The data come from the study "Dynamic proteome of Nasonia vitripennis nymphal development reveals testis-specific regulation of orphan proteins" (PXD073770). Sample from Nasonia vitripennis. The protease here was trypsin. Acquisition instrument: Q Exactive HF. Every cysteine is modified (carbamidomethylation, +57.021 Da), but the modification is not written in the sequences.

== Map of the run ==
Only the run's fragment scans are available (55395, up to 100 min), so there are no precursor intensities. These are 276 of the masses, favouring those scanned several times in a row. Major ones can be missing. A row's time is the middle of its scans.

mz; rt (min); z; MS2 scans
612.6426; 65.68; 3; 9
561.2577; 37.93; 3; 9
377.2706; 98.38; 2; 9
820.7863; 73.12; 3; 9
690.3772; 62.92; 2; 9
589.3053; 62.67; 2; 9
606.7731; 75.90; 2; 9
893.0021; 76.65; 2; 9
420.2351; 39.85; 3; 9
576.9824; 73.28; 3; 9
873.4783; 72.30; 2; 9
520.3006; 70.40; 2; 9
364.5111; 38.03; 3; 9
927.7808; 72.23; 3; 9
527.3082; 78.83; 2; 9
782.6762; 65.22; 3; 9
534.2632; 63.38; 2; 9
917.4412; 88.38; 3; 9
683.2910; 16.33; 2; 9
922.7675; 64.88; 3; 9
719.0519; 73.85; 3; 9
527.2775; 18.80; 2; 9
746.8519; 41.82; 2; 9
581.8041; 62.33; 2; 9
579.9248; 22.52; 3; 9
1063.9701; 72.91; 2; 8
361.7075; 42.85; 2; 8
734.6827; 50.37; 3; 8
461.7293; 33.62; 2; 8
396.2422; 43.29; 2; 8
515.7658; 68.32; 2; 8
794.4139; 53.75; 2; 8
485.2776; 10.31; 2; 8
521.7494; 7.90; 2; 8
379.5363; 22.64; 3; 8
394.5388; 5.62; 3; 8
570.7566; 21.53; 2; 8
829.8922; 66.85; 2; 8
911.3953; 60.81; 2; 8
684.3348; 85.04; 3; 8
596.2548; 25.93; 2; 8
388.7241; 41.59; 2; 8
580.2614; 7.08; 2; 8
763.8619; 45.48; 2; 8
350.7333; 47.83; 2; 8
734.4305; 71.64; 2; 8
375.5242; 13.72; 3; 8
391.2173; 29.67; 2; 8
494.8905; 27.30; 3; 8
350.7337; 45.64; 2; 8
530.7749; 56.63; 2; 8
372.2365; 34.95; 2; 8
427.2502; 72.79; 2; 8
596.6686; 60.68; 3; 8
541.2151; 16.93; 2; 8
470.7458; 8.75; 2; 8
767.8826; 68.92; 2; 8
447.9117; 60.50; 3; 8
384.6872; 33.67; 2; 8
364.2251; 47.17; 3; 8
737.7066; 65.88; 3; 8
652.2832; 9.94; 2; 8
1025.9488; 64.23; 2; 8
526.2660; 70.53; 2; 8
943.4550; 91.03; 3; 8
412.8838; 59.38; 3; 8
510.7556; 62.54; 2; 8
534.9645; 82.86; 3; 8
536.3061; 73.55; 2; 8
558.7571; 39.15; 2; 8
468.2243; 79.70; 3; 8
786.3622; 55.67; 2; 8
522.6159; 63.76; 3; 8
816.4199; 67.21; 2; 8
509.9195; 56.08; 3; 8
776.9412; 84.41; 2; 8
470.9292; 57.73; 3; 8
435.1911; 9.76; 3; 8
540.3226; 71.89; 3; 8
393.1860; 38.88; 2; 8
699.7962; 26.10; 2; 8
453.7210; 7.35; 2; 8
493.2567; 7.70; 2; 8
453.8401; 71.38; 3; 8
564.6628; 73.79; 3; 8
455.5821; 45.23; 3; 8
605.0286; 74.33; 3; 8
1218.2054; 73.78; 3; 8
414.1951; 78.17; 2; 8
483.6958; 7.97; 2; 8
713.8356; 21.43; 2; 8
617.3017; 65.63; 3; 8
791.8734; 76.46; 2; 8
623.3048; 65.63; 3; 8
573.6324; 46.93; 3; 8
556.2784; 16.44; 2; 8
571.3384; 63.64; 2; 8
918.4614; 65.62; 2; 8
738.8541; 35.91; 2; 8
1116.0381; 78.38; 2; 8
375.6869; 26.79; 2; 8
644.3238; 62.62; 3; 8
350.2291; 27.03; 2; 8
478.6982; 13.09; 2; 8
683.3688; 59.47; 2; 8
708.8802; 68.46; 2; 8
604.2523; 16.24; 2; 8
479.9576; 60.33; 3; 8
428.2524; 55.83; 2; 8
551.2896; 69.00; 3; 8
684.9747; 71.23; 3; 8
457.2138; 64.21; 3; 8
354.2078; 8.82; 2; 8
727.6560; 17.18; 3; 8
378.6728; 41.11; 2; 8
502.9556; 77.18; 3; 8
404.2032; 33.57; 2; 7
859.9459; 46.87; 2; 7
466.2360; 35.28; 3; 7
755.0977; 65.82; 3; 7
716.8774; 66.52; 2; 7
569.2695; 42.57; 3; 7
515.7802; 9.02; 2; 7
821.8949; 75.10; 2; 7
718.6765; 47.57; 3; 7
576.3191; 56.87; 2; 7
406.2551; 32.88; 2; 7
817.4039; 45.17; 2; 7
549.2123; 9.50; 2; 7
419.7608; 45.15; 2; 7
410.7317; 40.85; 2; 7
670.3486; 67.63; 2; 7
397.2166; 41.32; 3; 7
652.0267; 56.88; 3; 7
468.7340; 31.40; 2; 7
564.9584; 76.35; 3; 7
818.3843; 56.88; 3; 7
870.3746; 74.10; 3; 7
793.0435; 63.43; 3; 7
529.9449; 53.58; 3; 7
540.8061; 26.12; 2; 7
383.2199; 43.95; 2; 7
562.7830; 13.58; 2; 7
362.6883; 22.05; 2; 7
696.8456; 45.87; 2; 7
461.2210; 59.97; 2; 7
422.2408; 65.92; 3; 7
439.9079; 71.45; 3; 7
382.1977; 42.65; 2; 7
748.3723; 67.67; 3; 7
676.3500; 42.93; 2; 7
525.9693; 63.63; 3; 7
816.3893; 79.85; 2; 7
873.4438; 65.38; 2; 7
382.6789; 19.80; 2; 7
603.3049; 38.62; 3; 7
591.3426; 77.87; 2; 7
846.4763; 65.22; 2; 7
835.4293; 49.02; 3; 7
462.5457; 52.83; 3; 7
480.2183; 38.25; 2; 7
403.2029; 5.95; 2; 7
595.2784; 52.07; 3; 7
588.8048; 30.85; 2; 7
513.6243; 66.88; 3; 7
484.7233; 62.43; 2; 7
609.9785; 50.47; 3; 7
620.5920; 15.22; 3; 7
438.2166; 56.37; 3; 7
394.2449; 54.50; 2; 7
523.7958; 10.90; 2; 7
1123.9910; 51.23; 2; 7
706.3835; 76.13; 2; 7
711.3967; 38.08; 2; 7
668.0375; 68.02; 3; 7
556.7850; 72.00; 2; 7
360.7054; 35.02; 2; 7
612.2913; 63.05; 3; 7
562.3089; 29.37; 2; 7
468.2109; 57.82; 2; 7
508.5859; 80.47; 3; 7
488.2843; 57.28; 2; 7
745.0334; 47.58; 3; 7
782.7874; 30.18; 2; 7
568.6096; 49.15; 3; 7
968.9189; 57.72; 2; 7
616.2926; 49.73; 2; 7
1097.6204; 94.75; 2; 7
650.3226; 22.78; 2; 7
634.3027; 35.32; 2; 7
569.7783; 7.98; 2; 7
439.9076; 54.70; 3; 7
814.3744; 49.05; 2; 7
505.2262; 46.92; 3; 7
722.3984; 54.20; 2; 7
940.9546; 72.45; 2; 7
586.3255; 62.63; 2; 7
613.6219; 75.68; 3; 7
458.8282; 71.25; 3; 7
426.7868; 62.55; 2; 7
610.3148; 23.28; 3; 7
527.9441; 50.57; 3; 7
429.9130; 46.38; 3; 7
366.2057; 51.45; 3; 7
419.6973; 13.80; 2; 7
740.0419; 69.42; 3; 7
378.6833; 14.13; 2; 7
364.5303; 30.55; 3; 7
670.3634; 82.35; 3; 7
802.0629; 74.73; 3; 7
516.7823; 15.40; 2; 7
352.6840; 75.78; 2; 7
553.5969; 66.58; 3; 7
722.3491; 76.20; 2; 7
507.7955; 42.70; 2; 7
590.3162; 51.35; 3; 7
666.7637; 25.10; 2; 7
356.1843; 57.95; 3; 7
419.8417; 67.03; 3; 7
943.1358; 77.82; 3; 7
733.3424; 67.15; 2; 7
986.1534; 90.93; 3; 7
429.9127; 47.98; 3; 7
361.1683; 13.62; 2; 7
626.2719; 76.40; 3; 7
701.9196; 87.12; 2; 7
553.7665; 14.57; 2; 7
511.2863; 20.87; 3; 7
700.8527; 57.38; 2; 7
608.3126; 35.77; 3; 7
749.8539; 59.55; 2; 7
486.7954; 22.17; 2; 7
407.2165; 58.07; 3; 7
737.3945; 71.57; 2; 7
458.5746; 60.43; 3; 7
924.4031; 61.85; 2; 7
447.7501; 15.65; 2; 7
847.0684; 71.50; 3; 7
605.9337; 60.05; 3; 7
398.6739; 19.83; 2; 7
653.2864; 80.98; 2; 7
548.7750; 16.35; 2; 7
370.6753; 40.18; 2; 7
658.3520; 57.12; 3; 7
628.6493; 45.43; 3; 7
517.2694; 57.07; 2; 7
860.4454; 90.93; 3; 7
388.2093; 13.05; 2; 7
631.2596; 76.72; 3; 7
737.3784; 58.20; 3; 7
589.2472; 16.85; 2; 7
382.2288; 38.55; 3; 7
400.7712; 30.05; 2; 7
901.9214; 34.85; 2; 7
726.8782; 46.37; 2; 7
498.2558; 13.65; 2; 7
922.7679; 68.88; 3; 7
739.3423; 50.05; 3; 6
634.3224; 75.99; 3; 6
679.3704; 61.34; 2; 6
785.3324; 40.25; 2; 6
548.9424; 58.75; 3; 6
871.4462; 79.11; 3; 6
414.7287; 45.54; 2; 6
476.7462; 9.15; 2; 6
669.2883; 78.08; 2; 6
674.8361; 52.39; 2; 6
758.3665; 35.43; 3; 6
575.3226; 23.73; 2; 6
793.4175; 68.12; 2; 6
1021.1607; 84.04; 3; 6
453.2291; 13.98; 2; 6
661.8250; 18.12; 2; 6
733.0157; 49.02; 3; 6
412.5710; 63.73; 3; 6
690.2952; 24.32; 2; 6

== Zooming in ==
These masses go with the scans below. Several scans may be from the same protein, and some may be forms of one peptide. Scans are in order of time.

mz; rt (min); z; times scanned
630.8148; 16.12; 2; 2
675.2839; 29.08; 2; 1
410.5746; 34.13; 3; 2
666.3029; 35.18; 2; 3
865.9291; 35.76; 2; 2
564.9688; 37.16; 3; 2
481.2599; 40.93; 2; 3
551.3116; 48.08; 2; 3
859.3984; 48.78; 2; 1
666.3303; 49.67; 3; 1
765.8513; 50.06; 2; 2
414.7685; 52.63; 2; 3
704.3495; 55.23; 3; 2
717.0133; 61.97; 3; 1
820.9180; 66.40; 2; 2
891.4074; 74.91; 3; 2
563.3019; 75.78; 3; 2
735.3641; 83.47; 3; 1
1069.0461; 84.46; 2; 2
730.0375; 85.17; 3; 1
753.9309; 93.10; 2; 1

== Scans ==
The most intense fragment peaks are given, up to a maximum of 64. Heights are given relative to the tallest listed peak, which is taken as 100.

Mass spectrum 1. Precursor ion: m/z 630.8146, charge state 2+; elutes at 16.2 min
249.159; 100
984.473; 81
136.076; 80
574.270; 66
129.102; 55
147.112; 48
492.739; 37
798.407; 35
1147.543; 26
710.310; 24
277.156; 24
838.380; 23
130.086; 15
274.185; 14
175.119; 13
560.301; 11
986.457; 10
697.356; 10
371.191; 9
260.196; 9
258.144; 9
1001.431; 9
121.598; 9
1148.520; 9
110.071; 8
Top hit: IYGETHDAVQK [firm]
Source protein: Agenet-like domain-containing protein (100121281, A0A7M7HC41)
Assigned peaks: y1 = 147.112 | y5 = 560.301 | y6 = 697.356 | y7 = 798.407 | y9 = 984.473 | y9²⁺ = 492.739 | y10 = 1147.543 | y10²⁺ = 574.270 | b2 = 277.156 | b9 = 986.457 | y1-H2O = 129.102 | y1-NH3 = 130.086 | y2-NH3 = 258.144 | a2 = 249.159 | Imm-H = 110.071 | Imm-Y = 136.076

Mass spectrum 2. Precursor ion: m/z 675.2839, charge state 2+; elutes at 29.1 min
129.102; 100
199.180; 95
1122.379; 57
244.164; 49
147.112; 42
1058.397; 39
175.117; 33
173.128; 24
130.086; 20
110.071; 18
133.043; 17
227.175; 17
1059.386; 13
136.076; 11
Top hit: KTYNFNCDCK [tentative]
Source protein: SET and MYND domain-containing protein 4 (A0A7M7GAY5), if the peptide is right
Assigned peaks: y1 = 147.112 | y1-H2O = 129.102 | y1-NH3 = 130.086 | Imm-C(cam) = 133.043 | Imm-Y = 136.076

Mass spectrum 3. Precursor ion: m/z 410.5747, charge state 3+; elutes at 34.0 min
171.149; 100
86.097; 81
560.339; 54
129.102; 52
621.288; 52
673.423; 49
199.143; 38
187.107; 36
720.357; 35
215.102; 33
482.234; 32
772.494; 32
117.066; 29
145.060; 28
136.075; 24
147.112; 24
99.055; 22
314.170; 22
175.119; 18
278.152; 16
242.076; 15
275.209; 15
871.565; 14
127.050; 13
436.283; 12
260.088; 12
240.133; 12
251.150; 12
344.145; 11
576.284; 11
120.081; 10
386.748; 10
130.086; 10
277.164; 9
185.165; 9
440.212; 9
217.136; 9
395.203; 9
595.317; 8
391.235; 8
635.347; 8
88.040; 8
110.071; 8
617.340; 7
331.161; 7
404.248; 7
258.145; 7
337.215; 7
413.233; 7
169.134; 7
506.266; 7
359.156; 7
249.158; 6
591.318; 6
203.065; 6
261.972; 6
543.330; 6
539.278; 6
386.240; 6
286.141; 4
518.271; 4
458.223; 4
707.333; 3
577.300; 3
Top hit: GSDVVVLGVEKK [firm]
Source protein: Proteasome subunit alpha type (100116414, A0A7M7LJ13)
Assigned peaks: y1 = 147.112 | y2 = 275.209 | y3 = 404.248 | y5 = 560.339 | y6 = 673.423 | y6²⁺ = 337.215 | y7 = 772.494 | y7²⁺ = 386.748 | y8 = 871.565 | y8²⁺ = 436.283 | y10²⁺ = 543.330 | b2 = 145.060 | b3 = 260.088 | b4 = 359.156 | b5 = 458.223 | y1-H2O = 129.102 | y1-NH3 = 130.086 | y3-H2O = 386.240 | b2-H2O = 127.050 | b3-H2O = 242.076 | b5-H2O = 440.212 | b6-H2O = 539.278 | a2 = 117.066 | a4 = 331.161 | GVE internal = 286.141 | DVV internal = 314.170 | Imm-L/I = 86.097 | Imm-D = 88.040

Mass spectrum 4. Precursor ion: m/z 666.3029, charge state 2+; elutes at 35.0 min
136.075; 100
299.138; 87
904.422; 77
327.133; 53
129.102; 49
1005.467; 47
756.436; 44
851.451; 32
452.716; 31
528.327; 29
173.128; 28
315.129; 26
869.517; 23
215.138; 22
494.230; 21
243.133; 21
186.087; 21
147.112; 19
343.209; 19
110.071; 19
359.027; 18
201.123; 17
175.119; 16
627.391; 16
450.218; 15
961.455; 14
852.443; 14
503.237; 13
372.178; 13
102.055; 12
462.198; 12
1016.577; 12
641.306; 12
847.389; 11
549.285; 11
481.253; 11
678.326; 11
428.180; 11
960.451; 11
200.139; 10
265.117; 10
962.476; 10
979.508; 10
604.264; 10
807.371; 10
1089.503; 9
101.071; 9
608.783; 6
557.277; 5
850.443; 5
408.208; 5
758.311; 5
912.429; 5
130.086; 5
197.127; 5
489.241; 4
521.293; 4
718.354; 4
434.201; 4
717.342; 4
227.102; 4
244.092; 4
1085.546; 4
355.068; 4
Top hit: YYTPEEVSTDK [firm]
Source protein: Proteasome subunit alpha type (100116414, A0A7M7LJ13)
Assigned peaks: y1 = 147.112 | y4 = 450.218 | y5 = 549.285 | y6 = 678.326 | y7 = 807.371 | y8 = 904.422 | y8²⁺ = 452.716 | y9 = 1005.467 | y9²⁺ = 503.237 | b2 = 327.133 | b3 = 428.180 | y1-H2O = 129.102 | y1-NH3 = 130.086 | y9-H2O²⁺ = 494.230 | a2 = 299.138 | PE internal = 227.102 | YT internal = 265.117 | Imm-E = 102.055 | Imm-Y = 136.075
Looks chimeric with: ANEFIEVGKPAR, charge 2, m/z 665.86; its peaks: y1 = 175.119 | b2 = 186.087 | b3 = 315.129 | y3 = 343.209 | b4 = 462.198 | y5 = 528.327 | y6 = 627.391 | y7 = 756.436 | y8 = 869.517

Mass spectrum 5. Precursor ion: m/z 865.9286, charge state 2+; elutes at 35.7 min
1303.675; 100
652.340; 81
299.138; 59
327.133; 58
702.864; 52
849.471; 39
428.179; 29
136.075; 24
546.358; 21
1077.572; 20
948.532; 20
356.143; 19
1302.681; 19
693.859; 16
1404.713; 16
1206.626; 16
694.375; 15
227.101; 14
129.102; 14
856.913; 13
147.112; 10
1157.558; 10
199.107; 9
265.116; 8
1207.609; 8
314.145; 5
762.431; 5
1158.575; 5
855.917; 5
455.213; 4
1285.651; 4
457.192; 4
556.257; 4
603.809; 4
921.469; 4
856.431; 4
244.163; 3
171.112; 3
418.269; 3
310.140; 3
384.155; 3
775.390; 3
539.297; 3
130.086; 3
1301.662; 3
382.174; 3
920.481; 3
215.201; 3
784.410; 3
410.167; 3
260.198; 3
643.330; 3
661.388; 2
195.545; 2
Relative to scan 4, this peptide measures about 399.25 Da heavier. Recurring here: scan 4's b2, b3 and y1. Moved by the same mass: that scan's y4 to 849.471 (y8 here), y5 to 948.532 (y9 here), y6 to 1077.572 (y10 here), y7 to 1206.626 (y11 here), y8 to 1303.675 (y12 here).
Top hit: YYTPEEVSTDKGTIK [firm]
Source protein: Proteasome subunit alpha type (100116414, A0A7M7LJ13)
Assigned peaks: y1 = 147.112 | y2 = 260.198 | y4 = 418.269 | y5 = 546.358 | y6 = 661.388 | y7 = 762.431 | y8 = 849.471 | y9 = 948.532 | y10 = 1077.572 | y10²⁺ = 539.297 | y11 = 1206.626 | y11²⁺ = 603.809 | y12 = 1303.675 | y12²⁺ = 652.340 | y13 = 1404.713 | y13²⁺ = 702.864 | y14²⁺ = 784.410 | b2 = 327.133 | b3 = 428.179 | y1-H2O = 129.102 | y1-NH3 = 130.086 | y12-H2O = 1285.651 | y12-H2O²⁺ = 643.330 | y13-H2O²⁺ = 693.859 | y14-H2O²⁺ = 775.390 | b3-H2O = 410.167 | a2 = 299.138 | precursor-H2O²⁺ = 856.913 | TP-CO internal = 171.112 | TP internal = 199.107 | PE internal = 227.101 | YT internal = 265.116 | PEE internal = 356.143 | PEEV internal = 455.213 | TPEE internal = 457.192 | Imm-Y = 136.075

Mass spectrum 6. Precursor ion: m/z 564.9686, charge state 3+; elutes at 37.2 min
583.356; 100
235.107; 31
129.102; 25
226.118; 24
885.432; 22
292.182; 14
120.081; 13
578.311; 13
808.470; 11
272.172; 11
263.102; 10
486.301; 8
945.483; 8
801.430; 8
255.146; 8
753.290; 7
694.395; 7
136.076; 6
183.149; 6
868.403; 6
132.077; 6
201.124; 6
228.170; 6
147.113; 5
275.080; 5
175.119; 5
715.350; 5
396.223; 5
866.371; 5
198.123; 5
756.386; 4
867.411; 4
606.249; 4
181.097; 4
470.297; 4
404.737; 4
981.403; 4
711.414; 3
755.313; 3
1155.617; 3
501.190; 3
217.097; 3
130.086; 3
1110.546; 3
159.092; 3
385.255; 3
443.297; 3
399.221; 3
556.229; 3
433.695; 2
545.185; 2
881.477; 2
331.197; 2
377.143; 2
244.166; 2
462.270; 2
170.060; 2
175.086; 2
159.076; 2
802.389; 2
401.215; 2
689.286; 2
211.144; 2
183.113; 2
Top hit: VKIEGDNEPQPTIPR [firm]
Source protein: Agenet-like domain-containing protein (100121281, A0A7M7HC41)
Assigned peaks: y1 = 175.119 | y2 = 272.172 | y3 = 385.255 | y4 = 486.301 | y5 = 583.356 | y5²⁺ = 292.182 | y6 = 711.414 | y7 = 808.470 | y7²⁺ = 404.737 | b2 = 228.170 | b4 = 470.297 | b7 = 756.386 | b8 = 885.432 | b10 = 1110.546 | y2-NH3 = 255.146 | y7-NH3²⁺ = 396.223 | b2-NH3 = 211.144 | b8-NH3 = 868.403 | PQ-CO internal = 198.123 | PQ internal = 226.118

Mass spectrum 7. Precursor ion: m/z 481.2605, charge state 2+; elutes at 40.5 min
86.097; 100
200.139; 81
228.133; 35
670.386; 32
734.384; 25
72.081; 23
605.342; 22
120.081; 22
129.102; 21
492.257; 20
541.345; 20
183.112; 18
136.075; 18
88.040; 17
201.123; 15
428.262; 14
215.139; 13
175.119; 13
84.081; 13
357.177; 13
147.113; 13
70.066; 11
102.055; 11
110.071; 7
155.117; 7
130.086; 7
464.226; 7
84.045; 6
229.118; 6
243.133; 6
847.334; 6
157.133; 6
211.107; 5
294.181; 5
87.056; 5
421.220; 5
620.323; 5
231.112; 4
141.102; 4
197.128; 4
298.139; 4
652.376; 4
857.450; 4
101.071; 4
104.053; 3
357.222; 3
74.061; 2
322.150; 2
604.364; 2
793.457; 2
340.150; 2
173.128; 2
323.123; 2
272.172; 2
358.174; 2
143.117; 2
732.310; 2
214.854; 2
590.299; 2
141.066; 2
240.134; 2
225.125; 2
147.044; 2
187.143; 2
Top hit: NLEIAVM[+15.9949]R [firm]
Source protein: Proteasome subunit alpha type (100116414, A0A7M7LJ13)
Assigned peaks: y1 = 175.119 | y2 = 322.150 | y3 = 421.220 | y4 = 492.257 | y5 = 605.342 | y6 = 734.384 | b2 = 228.133 | b3 = 357.177 | y3-CH4SO = 357.222 | y4-CH4SO = 428.262 | y5-CH4SO = 541.345 | y6-CH4SO = 670.386 | b2-NH3 = 211.107 | b3-NH3 = 340.150 | a1 = 87.056 | a2 = 200.139 | LE-CO internal = 215.139 | LE-H2O internal = 225.125 | LE internal = 243.133 | Imm-V = 72.081 | Imm-E-H2O = 84.045 | Imm-L/I = 86.097 | Imm-E = 102.055 | Imm-M = 104.053

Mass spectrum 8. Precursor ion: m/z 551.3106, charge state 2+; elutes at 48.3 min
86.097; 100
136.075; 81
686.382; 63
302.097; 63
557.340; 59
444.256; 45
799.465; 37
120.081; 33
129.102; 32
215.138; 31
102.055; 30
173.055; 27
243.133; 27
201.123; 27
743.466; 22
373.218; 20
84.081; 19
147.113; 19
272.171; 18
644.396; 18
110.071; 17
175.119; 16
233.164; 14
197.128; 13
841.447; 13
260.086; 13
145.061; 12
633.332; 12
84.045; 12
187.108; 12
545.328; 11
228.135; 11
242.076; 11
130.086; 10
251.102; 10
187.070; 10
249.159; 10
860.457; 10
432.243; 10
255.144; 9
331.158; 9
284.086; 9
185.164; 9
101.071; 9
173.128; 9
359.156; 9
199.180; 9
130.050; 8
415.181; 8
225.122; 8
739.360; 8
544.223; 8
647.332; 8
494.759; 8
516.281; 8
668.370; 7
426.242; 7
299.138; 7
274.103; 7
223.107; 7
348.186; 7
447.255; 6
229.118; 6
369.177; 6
Compared with scan 3, the neutral mass is about 128.10 Da lighter. Shared peaks include scan 3's b2, b3, b4 and y1. Shifted by that mass: that scan's y5 to 432.243 (y4 here), y6 to 545.328 (y5 here), y7 to 644.396 (y6 here), y8 to 743.466 (y7 here).
Top hit: GSDVVVLGVEK [firm]
Source protein: Proteasome subunit alpha type (100116414, A0A7M7LJ13)
Assigned peaks: y1 = 147.113 | y4 = 432.243 | y5 = 545.328 | y6 = 644.396 | y7 = 743.466 | b2 = 145.061 | b3 = 260.086 | b4 = 359.156 | y1-H2O = 129.102 | y1-NH3 = 130.086 | b3-H2O = 242.076 | a4 = 331.158 | Imm-E-H2O = 84.045 | Imm-K-NH3 = 84.081 | Imm-L/I = 86.097 | Imm-E = 102.055
Looks chimeric with: DGELEIATPR, charge 2, m/z 550.78; its peaks: b2 = 173.055 | y1 = 175.119 | y2 = 272.171 | b3 = 302.097 | y3 = 373.218 | b4 = 415.181 | y4 = 444.256 | b5 = 544.223 | y5 = 557.340 | y6 = 686.382 | y7 = 799.465

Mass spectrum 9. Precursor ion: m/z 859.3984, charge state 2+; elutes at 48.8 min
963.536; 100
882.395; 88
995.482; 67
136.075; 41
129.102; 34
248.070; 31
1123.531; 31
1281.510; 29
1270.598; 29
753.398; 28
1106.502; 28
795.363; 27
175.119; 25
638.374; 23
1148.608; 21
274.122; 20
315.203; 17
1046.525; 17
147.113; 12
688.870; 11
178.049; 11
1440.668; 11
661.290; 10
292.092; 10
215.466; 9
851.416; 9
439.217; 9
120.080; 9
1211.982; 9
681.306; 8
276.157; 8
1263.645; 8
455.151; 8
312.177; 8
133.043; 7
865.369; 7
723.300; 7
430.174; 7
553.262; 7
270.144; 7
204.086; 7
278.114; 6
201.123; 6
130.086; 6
Top hit: LSSCFQLSNQNYEK [firm]
Source protein: Uncharacterized protein (A0A7M7QFL9)
Assigned peaks: y1 = 147.113 | y2 = 276.157 | y3 = 439.217 | y4 = 553.262 | y6 = 795.363 | y7 = 882.395 | y8 = 995.482 | y9 = 1123.531 | y10 = 1270.598 | b2 = 201.123 | b6 = 723.300 | y1-H2O = 129.102 | y1-NH3 = 130.086 | y7-NH3 = 865.369 | y9-NH3 = 1106.502 | b3-H2O = 270.144 | b4-H2O = 430.174 | SC internal = 248.070 | NY internal = 278.114 | Imm-F = 120.080 | Imm-C(cam) = 133.043 | Imm-Y = 136.075

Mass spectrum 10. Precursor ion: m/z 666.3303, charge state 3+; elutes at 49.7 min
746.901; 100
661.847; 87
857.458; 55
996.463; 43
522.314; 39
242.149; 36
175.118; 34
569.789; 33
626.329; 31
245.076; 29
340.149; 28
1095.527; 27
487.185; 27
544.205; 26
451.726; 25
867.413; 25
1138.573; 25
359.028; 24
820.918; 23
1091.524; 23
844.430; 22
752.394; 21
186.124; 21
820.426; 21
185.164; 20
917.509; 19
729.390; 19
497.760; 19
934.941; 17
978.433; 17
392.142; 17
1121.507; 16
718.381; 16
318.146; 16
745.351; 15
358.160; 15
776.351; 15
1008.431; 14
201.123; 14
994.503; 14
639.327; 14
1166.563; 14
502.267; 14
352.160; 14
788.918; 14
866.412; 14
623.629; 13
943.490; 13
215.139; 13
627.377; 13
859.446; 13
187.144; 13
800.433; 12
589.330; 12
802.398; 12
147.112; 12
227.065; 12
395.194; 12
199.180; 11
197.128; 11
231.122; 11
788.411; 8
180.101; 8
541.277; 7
Top hit: EDLM[+15.9949]GLAIGSHGANIQQAR [good]
Source protein: Agenet-like domain-containing protein (100121281, A0A7M7HC41)
Assigned peaks: y1 = 175.118 | y4 = 502.267 | y6 = 729.390 | y7 = 800.433 | y8 = 857.458 | y9 = 994.503 | y9²⁺ = 497.760 | y10²⁺ = 541.277 | y11 = 1138.573 | y11²⁺ = 569.789 | y12²⁺ = 626.329 | y13²⁺ = 661.847 | y14²⁺ = 718.381 | y15²⁺ = 746.901 | y16²⁺ = 820.426 | b2 = 245.076 | b3 = 358.160 | b2-H2O = 227.065 | b3-H2O = 340.149 | b4-H2O = 487.185 | b5-H2O = 544.205 | b17-H2O²⁺ = 867.413 | IQ internal = 242.149 | LM[+15.9949]G internal = 318.146

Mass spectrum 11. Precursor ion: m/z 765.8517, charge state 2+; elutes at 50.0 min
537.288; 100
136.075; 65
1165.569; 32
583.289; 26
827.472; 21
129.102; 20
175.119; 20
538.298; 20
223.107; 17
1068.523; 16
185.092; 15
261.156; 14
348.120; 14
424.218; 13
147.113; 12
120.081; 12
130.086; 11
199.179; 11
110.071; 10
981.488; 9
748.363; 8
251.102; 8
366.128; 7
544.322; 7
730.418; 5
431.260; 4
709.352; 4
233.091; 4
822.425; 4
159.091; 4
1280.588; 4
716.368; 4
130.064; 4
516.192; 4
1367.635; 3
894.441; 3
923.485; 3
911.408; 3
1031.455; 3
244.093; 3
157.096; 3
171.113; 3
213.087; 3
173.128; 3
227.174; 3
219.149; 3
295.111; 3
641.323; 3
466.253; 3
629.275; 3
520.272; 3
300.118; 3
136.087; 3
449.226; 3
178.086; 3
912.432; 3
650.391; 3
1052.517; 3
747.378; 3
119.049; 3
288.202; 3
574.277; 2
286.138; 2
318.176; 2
Top hit: YSDPSSEDLLYNK [firm]
Source protein: Uncharacterized protein (A0A7M7QFL9)
Assigned peaks: y1 = 147.113 | y2 = 261.156 | y3 = 424.218 | y5 = 650.391 | y8 = 981.488 | y9 = 1068.523 | y10 = 1165.569 | y10²⁺ = 583.289 | y11 = 1280.588 | y12 = 1367.635 | b2 = 251.102 | b3 = 366.128 | y1-H2O = 129.102 | y1-NH3 = 130.086 | y4-NH3 = 520.272 | y10-H2O²⁺ = 574.277 | b2-H2O = 233.091 | b3-H2O = 348.120 | a2 = 223.107 | PS-CO internal = 157.096 | PS internal = 185.092 | LL-CO internal = 199.179 | DP internal = 213.087 | LL internal = 227.174 | SDP internal = 300.118 | PSSED internal = 516.192 | PSSEDL internal = 629.275 | Imm-Y = 136.075

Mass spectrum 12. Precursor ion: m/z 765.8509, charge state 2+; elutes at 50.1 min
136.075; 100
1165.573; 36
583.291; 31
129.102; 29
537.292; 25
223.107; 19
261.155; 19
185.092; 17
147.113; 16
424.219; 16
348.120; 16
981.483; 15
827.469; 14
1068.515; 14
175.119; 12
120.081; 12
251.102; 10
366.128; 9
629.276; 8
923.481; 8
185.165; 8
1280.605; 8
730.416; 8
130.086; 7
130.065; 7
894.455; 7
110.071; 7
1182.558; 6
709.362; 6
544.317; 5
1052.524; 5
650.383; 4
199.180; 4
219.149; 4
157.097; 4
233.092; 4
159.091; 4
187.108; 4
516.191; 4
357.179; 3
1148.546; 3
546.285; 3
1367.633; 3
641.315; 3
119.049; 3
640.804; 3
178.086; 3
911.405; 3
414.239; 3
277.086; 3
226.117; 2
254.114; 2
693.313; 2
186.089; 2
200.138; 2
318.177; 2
The same precursor as scan 11 and at about the same time. The peaks in common include scan 11's y3, y5, y8, y9, y10, y10²⁺, y11 and y12.
Top hit: YSDPSSEDLLYNK [firm]
Source protein: Uncharacterized protein (A0A7M7QFL9)
Assigned peaks: y1 = 147.113 | y2 = 261.155 | y3 = 424.219 | y5 = 650.383 | y7 = 894.455 | y8 = 981.483 | y9 = 1068.515 | y10 = 1165.573 | y10²⁺ = 583.291 | y11 = 1280.605 | y11²⁺ = 640.804 | y12 = 1367.633 | b2 = 251.102 | b3 = 366.128 | y1-H2O = 129.102 | y1-NH3 = 130.086 | y10-NH3 = 1148.546 | b2-H2O = 233.092 | b3-H2O = 348.120 | a2 = 223.107 | PS-CO internal = 157.097 | PS internal = 185.092 | PSSED internal = 516.191 | PSSEDL internal = 629.276 | Imm-Y = 136.075

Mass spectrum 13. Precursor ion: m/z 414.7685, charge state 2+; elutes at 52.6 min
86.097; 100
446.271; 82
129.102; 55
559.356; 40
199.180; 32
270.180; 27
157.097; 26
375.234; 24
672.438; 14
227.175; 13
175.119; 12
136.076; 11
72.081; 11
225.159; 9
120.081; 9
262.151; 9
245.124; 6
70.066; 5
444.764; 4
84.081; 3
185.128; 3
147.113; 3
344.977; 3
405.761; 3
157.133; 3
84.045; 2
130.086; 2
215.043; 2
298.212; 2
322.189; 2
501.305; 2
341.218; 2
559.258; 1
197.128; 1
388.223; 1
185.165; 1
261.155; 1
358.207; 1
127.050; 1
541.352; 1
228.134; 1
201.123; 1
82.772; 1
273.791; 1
Top hit: GVLLAISR [firm]
Source protein: Agenet-like domain-containing protein (100121281, A0A7M7HC41)
Assigned peaks: y1 = 175.119 | y2 = 262.151 | y3 = 375.234 | y4 = 446.271 | y5 = 559.356 | y6 = 672.438 | b2 = 157.097 | b3 = 270.180 | y2-NH3 = 245.124 | y3-NH3 = 358.207 | a2 = 129.102 | precursor-H2O²⁺ = 405.761 | LA-CO internal = 157.133 | LA internal = 185.128 | LL-CO internal = 199.180 | IS internal = 201.123 | LL internal = 227.175 | LLA internal = 298.212 | Imm-V = 72.081 | Imm-L/I = 86.097

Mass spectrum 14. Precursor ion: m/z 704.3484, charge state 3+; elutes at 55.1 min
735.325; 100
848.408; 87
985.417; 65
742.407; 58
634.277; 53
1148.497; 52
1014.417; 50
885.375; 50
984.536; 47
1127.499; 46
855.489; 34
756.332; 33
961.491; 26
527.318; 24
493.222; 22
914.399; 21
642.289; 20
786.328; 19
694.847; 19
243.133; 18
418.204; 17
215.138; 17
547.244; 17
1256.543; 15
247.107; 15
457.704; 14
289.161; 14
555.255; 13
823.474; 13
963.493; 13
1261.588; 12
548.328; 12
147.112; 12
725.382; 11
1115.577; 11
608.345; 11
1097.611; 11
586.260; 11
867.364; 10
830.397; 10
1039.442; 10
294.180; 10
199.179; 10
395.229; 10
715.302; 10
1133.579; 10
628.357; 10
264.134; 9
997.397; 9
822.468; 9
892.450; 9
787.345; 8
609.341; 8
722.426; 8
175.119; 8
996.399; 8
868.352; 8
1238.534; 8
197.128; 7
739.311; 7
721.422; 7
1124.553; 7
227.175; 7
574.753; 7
Top hit: KVEGITNIELEENSCTFK [firm]
Source protein: Agenet-like domain-containing protein (100121281, A0A7M7HC41)
Assigned peaks: y1 = 147.112 | y2 = 294.180 | y3 = 395.229 | y4 = 555.255 | y5 = 642.289 | y6 = 756.332 | y7 = 885.375 | y8 = 1014.417 | y9 = 1127.499 | y10 = 1256.543 | b5 = 527.318 | b7 = 742.407 | b8 = 855.489 | b9 = 984.536 | b10 = 1097.611 | y6-NH3 = 739.311 | y7-H2O = 867.364 | y7-NH3 = 868.352 | y8-H2O = 996.399 | y8-NH3 = 997.397 | y10-H2O = 1238.534 | b7-NH3 = 725.382

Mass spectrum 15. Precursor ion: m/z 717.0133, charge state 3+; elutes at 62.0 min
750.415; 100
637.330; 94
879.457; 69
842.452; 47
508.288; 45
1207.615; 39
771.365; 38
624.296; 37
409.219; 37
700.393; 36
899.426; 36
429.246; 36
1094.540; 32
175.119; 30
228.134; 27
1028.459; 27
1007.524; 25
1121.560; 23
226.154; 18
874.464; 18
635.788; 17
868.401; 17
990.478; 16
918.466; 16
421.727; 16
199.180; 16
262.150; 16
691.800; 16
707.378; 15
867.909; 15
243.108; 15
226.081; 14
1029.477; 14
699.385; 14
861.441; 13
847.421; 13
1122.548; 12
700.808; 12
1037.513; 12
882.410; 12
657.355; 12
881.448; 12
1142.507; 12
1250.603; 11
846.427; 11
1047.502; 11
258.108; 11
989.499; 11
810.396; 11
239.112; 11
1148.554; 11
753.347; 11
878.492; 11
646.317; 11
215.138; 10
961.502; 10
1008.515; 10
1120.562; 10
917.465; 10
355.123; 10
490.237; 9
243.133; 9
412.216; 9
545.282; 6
Top hit: DGPKPEFQENQEIEVFSR [firm]
Source protein: Agenet-like domain-containing protein (100121281, A0A7M7HC41)
Assigned peaks: y1 = 175.119 | y2 = 262.150 | y3 = 409.219 | y4 = 508.288 | y5 = 637.330 | y6 = 750.415 | y7 = 879.457 | y8 = 1007.524 | y9 = 1121.560 | y10 = 1250.603 | b6 = 624.296 | b7 = 771.365 | b8 = 899.426 | b9 = 1028.459 | b10 = 1142.507 | b11²⁺ = 635.788 | y7-H2O = 861.441 | y8-H2O = 989.499 | y8-NH3 = 990.478 | y14-NH3²⁺ = 867.909 | b7-H2O = 753.347 | b12-NH3²⁺ = 691.800 | EI-CO internal = 215.138 | PK internal = 226.154 | NQ internal = 243.108 | EI internal = 243.133 | QE internal = 258.108

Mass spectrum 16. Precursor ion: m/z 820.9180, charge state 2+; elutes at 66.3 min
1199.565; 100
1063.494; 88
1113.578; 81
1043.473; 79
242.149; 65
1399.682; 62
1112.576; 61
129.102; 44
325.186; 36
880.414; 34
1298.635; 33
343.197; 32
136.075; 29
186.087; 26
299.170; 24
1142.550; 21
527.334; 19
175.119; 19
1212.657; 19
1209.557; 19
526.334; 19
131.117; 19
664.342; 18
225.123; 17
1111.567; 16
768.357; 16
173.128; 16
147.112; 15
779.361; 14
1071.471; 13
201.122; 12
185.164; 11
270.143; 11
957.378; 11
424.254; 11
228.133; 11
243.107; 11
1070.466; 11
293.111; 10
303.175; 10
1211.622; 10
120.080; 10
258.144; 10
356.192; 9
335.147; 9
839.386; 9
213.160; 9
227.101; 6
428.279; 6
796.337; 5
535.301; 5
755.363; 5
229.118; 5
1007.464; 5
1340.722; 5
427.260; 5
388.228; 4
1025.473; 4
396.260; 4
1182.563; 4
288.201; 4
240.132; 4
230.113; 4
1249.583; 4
Top hit: LQTVGVYTDEFNVR [firm]
Source protein: a variant or close relative of Agenet-like domain-containing protein (100121281, A0A7M7HC41)
Assigned peaks: y1 = 175.119 | y3 = 388.228 | y4 = 535.301 | y5 = 664.342 | y6 = 779.361 | y7 = 880.414 | y8 = 1043.473 | y9 = 1142.550 | y10 = 1199.565 | y11 = 1298.635 | y12 = 1399.682 | b2 = 242.149 | b3 = 343.197 | y8-H2O = 1025.473 | y13-H2O²⁺ = 755.363 | b2-NH3 = 225.123 | b3-H2O = 325.186 | b4-H2O = 424.254 | TV-CO internal = 173.128 | TV internal = 201.122 | QT internal = 230.113 | TVG-H2O internal = 240.132 | TVG internal = 258.144 | Imm-F = 120.080 | Imm-Y = 136.075

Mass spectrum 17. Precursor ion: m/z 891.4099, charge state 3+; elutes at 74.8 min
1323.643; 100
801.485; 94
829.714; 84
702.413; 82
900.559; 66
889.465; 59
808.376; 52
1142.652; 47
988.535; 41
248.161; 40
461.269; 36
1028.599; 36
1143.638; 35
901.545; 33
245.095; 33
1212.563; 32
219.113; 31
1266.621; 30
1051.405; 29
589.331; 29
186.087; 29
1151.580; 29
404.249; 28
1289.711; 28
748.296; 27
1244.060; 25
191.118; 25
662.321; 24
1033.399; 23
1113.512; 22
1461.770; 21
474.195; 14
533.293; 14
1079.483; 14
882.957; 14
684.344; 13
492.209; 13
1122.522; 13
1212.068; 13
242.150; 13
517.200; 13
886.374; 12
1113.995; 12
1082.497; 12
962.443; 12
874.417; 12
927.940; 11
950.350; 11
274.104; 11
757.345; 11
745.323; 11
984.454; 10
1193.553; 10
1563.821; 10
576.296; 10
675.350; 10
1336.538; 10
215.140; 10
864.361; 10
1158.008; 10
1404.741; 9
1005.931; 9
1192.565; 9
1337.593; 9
Top hit: GQPM[+15.9949]QM[+15.9949]LDSDTIGDYVNEIEKEK [good]
Source protein: Proteasome subunit alpha type (100116414, A0A7M7LJ13)
Assigned peaks: y3 = 404.249 | y4 = 533.293 | y7 = 889.465 | y8 = 988.535 | y9 = 1151.580 | y9²⁺ = 576.296 | y10 = 1266.621 | y11 = 1323.643 | y11²⁺ = 662.321 | y16²⁺ = 927.940 | y21²⁺ = 1244.060 | y21³⁺ = 829.714 | b2 = 186.087 | y19-NH3²⁺ = 1113.512 | y21-CH4SO²⁺ = 1212.068 | DYVN internal = 492.209 | PM[+15.9949]QM[+15.9949]LD internal = 748.296 | y21-CH4SO²⁺ M+1 = 1212.563

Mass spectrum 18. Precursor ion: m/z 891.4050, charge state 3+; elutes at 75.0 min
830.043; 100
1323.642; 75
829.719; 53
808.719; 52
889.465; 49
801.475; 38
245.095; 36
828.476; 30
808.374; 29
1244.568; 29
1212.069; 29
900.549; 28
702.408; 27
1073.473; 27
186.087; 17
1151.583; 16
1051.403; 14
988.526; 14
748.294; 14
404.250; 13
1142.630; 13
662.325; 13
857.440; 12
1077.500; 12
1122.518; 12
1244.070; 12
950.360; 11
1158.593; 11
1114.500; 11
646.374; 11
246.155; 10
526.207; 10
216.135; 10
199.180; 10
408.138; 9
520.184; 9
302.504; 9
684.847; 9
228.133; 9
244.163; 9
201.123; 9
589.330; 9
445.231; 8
Same precursor as scan 17 and at about the same time. Recurring here: that scan's y3, y7, y8, y9, y11, y11²⁺, y21²⁺ and y21³⁺.
Top hit: GQPM[+15.9949]QM[+15.9949]LDSDTIGDYVNEIEKEK [good]
Source protein: Proteasome subunit alpha type (100116414, A0A7M7LJ13)
Assigned peaks: y3 = 404.250 | y5 = 646.374 | y7 = 889.465 | y7²⁺ = 445.231 | y8 = 988.526 | y9 = 1151.583 | y11 = 1323.642 | y11²⁺ = 662.325 | y21²⁺ = 1244.070 | y21³⁺ = 829.719 | b2 = 186.087 | y21-CH4SO²⁺ = 1212.069 | y21²⁺ M+1 = 1244.568

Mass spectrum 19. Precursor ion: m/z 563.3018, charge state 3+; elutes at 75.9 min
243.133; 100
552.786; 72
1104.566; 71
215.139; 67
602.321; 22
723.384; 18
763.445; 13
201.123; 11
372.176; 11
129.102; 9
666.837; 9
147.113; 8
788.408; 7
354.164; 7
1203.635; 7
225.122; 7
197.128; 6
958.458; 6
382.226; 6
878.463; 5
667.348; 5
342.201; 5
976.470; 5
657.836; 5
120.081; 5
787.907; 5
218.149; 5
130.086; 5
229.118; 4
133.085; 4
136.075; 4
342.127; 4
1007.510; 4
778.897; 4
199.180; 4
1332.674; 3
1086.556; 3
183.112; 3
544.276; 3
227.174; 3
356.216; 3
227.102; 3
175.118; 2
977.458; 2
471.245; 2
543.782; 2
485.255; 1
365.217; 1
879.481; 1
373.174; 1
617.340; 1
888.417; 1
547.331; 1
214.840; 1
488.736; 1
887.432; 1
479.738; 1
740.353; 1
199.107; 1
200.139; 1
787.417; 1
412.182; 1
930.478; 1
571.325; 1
Top hit: IEIEVPEDLREFAK [firm]
Source protein: Agenet-like domain-containing protein (100121281, A0A7M7HC41)
Assigned peaks: y1 = 147.113 | y2 = 218.149 | y3 = 365.217 | y3²⁺ = 183.112 | y6 = 763.445 | y6²⁺ = 382.226 | y7 = 878.463 | y8 = 1007.510 | y9 = 1104.566 | y9²⁺ = 552.786 | y10 = 1203.635 | y10²⁺ = 602.321 | y11 = 1332.674 | y11²⁺ = 666.837 | y12²⁺ = 723.384 | y13²⁺ = 787.907 | b2 = 243.133 | b3 = 356.216 | b4 = 485.255 | y1-H2O = 129.102 | y1-NH3 = 130.086 | y2-H2O = 200.139 | y2-NH3 = 201.123 | y9-H2O = 1086.556 | y9-H2O²⁺ = 543.782 | y9-NH3²⁺ = 544.276 | y11-H2O²⁺ = 657.836 | y13-H2O²⁺ = 778.897 | b2-H2O = 225.122 | a2 = 215.139 | VP internal = 197.128 | PE-CO internal = 199.107 | PE internal = 227.102 | EV internal = 229.118 | PED internal = 342.127 | IEV internal = 342.201 | EIE-H2O internal = 354.164 | EIE internal = 372.176 | EIEV internal = 471.245 | PEDLRE internal = 740.353 | Imm-F = 120.081 | y13²⁺ M+1 = 788.408

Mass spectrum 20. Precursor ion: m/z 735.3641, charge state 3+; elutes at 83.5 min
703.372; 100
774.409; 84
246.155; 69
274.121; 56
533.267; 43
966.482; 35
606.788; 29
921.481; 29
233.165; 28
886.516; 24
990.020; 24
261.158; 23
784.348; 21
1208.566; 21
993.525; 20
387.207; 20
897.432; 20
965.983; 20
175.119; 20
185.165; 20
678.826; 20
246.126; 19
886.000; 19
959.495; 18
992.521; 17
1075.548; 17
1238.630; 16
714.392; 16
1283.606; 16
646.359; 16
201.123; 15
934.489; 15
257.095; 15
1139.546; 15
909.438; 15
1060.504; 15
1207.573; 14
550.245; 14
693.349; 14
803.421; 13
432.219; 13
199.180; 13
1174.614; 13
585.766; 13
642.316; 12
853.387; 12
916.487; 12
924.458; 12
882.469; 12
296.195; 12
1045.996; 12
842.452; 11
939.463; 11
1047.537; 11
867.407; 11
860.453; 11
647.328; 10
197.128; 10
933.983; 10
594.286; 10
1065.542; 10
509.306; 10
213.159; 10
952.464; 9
Top hit: ICLLDDHVVM[+15.9949]AFAGLTADAR [firm]
Source protein: Proteasome subunit alpha type (100116414, A0A7M7LJ13)
Assigned peaks: y1 = 175.119 | y2 = 246.155 | y4 = 432.219 | y5 = 533.267 | y6 = 646.359 | y7 = 703.372 | y8 = 774.409 | y9 = 921.481 | y10 = 992.521 | y11 = 1139.546 | y12 = 1238.630 | y17²⁺ = 909.438 | y18²⁺ = 965.983 | y19²⁺ = 1045.996 | b2 = 274.121 | b3 = 387.207 | b7 = 867.407 | b8 = 966.482 | b9 = 1065.542 | b10²⁺ = 606.788 | b11 = 1283.606 | b11²⁺ = 642.316 | y11-CH4SO = 1075.548 | y12-CH4SO = 1174.614 | y18-CH4SO²⁺ = 933.983 | b9-H2O = 1047.537 | a2 = 246.126 | y18-CH4SO²⁺ M+1 = 934.489 | y10 M+1 = 993.525

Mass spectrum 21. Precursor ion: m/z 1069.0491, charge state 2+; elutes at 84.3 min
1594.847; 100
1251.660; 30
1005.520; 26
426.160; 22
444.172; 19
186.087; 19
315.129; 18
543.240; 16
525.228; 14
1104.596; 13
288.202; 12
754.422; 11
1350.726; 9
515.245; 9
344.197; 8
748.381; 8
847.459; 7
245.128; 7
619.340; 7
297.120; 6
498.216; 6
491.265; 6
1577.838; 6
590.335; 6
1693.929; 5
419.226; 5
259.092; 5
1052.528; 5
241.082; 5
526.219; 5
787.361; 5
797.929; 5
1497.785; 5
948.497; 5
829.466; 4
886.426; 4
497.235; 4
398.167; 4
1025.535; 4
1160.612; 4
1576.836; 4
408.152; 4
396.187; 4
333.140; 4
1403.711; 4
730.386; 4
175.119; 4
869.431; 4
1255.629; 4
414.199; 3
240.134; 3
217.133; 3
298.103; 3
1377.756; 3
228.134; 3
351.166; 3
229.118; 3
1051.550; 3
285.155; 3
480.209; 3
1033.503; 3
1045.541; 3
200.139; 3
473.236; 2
Top hit: EEGQVPFVFVGTVESISNAK [firm]
Source protein: Agenet-like domain-containing protein (100121281, A0A7M7HC41)
Assigned peaks: y4 = 419.226 | y6 = 619.340 | y7 = 748.381 | y8 = 847.459 | y9 = 948.497 | y10 = 1005.520 | y11 = 1104.596 | y12 = 1251.660 | y13 = 1350.726 | y14 = 1497.785 | y15 = 1594.847 | y15²⁺ = 797.929 | y16 = 1693.929 | b2 = 259.092 | b4 = 444.172 | b5 = 543.240 | b7 = 787.361 | b8 = 886.426 | b9 = 1033.503 | y2-H2O = 200.139 | y15-H2O = 1576.836 | y15-NH3 = 1577.838 | b2-H2O = 241.082 | b3-H2O = 298.103 | b4-H2O = 426.160 | b5-H2O = 525.228 | b5-NH3 = 526.219 | a5 = 515.245 | GQ internal = 186.087 | PF-CO internal = 217.133 | QV internal = 228.134 | VE internal = 229.118 | PF internal = 245.128 | GQV internal = 285.155 | EGQ-H2O internal = 297.120 | EGQ internal = 315.129 | VPF internal = 344.197 | EGQV internal = 414.199 | PFVF internal = 491.265 | PFVFV internal = 590.335

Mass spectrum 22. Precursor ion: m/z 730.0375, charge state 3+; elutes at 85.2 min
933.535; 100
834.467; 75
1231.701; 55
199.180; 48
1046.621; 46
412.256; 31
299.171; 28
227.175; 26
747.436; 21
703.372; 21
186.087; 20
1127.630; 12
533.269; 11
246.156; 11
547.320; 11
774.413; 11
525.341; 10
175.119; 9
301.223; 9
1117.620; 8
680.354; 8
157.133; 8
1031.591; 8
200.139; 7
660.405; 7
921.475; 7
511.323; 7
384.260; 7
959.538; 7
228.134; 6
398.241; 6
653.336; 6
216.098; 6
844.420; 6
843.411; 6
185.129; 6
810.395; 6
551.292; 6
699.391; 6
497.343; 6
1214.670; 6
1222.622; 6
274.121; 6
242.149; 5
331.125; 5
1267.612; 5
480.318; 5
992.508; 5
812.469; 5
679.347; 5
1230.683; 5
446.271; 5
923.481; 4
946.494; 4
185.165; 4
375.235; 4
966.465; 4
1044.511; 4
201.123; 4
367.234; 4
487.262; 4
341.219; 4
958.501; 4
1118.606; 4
Compared with scan 20, the neutral mass is about 15.98 Da lighter. The peaks in common include scan 20's b8, y1, y2, y5, y7, y8, y9 and y10. Shifted by that mass: that scan's b11 to 1267.612.
Top hit: ICLLDDHVVMAFAGLTADAR [good]
Source protein: Proteasome subunit alpha type (100116414, A0A7M7LJ13)
Assigned peaks: y1 = 175.119 | y2 = 246.156 | y5 = 533.269 | y7 = 703.372 | y8 = 774.413 | y9 = 921.475 | y10 = 992.508 | y12 = 1222.622 | b2 = 274.121 | b8 = 966.465 | b11 = 1267.612
Looks chimeric with: LIGQIVSSITASLR, charge 2, m/z 729.44; its peaks: b2 = 227.175 | y3 = 375.235 | b4 = 412.256 | y4 = 446.271 | b5 = 525.341 | y5 = 547.320 | y6 = 660.405 | y7 = 747.436 | y8 = 834.467 | y9 = 933.535 | y10 = 1046.621 | y12 = 1231.701

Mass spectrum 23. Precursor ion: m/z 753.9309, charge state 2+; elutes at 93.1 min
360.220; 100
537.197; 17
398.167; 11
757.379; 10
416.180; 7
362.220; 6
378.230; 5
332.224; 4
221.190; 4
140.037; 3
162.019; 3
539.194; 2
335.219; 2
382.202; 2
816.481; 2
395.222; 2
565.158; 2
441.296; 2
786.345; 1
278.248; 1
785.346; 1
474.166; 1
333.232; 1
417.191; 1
Top hit: none found

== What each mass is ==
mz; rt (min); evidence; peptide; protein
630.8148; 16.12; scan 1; IYGETHDAVQK; Agenet-like domain-containing protein (A0A7M7HC41)
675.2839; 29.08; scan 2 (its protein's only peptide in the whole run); KTYNFNCDCK (uncertain); SET and MYND domain-containing protein 4 (A0A7M7GAY5), if the peptide is right (rests on one peptide)
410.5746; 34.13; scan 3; GSDVVVLGVEKK; Proteasome subunit alpha type (A0A7M7LJ13)
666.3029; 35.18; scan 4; YYTPEEVSTDK; Proteasome subunit alpha type (A0A7M7LJ13)
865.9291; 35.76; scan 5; YYTPEEVSTDKGTIK; Proteasome subunit alpha type (A0A7M7LJ13)
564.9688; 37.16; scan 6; VKIEGDNEPQPTIPR; Agenet-like domain-containing protein (A0A7M7HC41)
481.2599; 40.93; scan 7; NLEIAVM[+15.9949]R; Proteasome subunit alpha type (A0A7M7LJ13)
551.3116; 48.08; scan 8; GSDVVVLGVEK; Proteasome subunit alpha type (A0A7M7LJ13)
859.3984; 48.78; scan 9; LSSCFQLSNQNYEK; Uncharacterized protein (A0A7M7QFL9)
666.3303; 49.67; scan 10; EDLM[+15.9949]GLAIGSHGANIQQAR; Agenet-like domain-containing protein (A0A7M7HC41)
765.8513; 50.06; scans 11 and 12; YSDPSSEDLLYNK; Uncharacterized protein (A0A7M7QFL9)
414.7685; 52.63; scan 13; GVLLAISR; Agenet-like domain-containing protein (A0A7M7HC41)
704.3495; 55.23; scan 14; KVEGITNIELEENSCTFK; Agenet-like domain-containing protein (A0A7M7HC41)
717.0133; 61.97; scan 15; DGPKPEFQENQEIEVFSR; Agenet-like domain-containing protein (A0A7M7HC41)
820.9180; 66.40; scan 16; LQTVGVYTDEFNVR; a variant or close relative of Agenet-like domain-containing protein (A0A7M7HC41)
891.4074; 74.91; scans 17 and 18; GQPM[+15.9949]QM[+15.9949]LDSDTIGDYVNEIEKEK; Proteasome subunit alpha type (A0A7M7LJ13)
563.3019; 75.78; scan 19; IEIEVPEDLREFAK; Agenet-like domain-containing protein (A0A7M7HC41)
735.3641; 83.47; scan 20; ICLLDDHVVM[+15.9949]AFAGLTADAR; Proteasome subunit alpha type (A0A7M7LJ13)
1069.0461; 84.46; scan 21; EEGQVPFVFVGTVESISNAK; Agenet-like domain-containing protein (A0A7M7HC41)
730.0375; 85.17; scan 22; ICLLDDHVVMAFAGLTADAR; Proteasome subunit alpha type (A0A7M7LJ13)
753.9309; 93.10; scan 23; unlabelled; -

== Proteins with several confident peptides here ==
- Scans 1, 6, 10, 13, 14, 15, 16, 19 and 21: 9 peptides of Agenet-like domain-containing protein (100121281, A0A7M7HC41) or of its close relatives.
- Scans 3, 4, 5, 7, 8, 17, 18, 20 and 22: 7 peptides of Proteasome subunit alpha type (100116414, A0A7M7LJ13). These scans cover residues 38-49, 63-82, 176-190, 206-213 and 215-237 of its 248 residues.
- Scans 9, 11 and 12: 2 peptides of Uncharacterized protein (A0A7M7QFL9). These scans cover residues 14-40 of its 287 residues.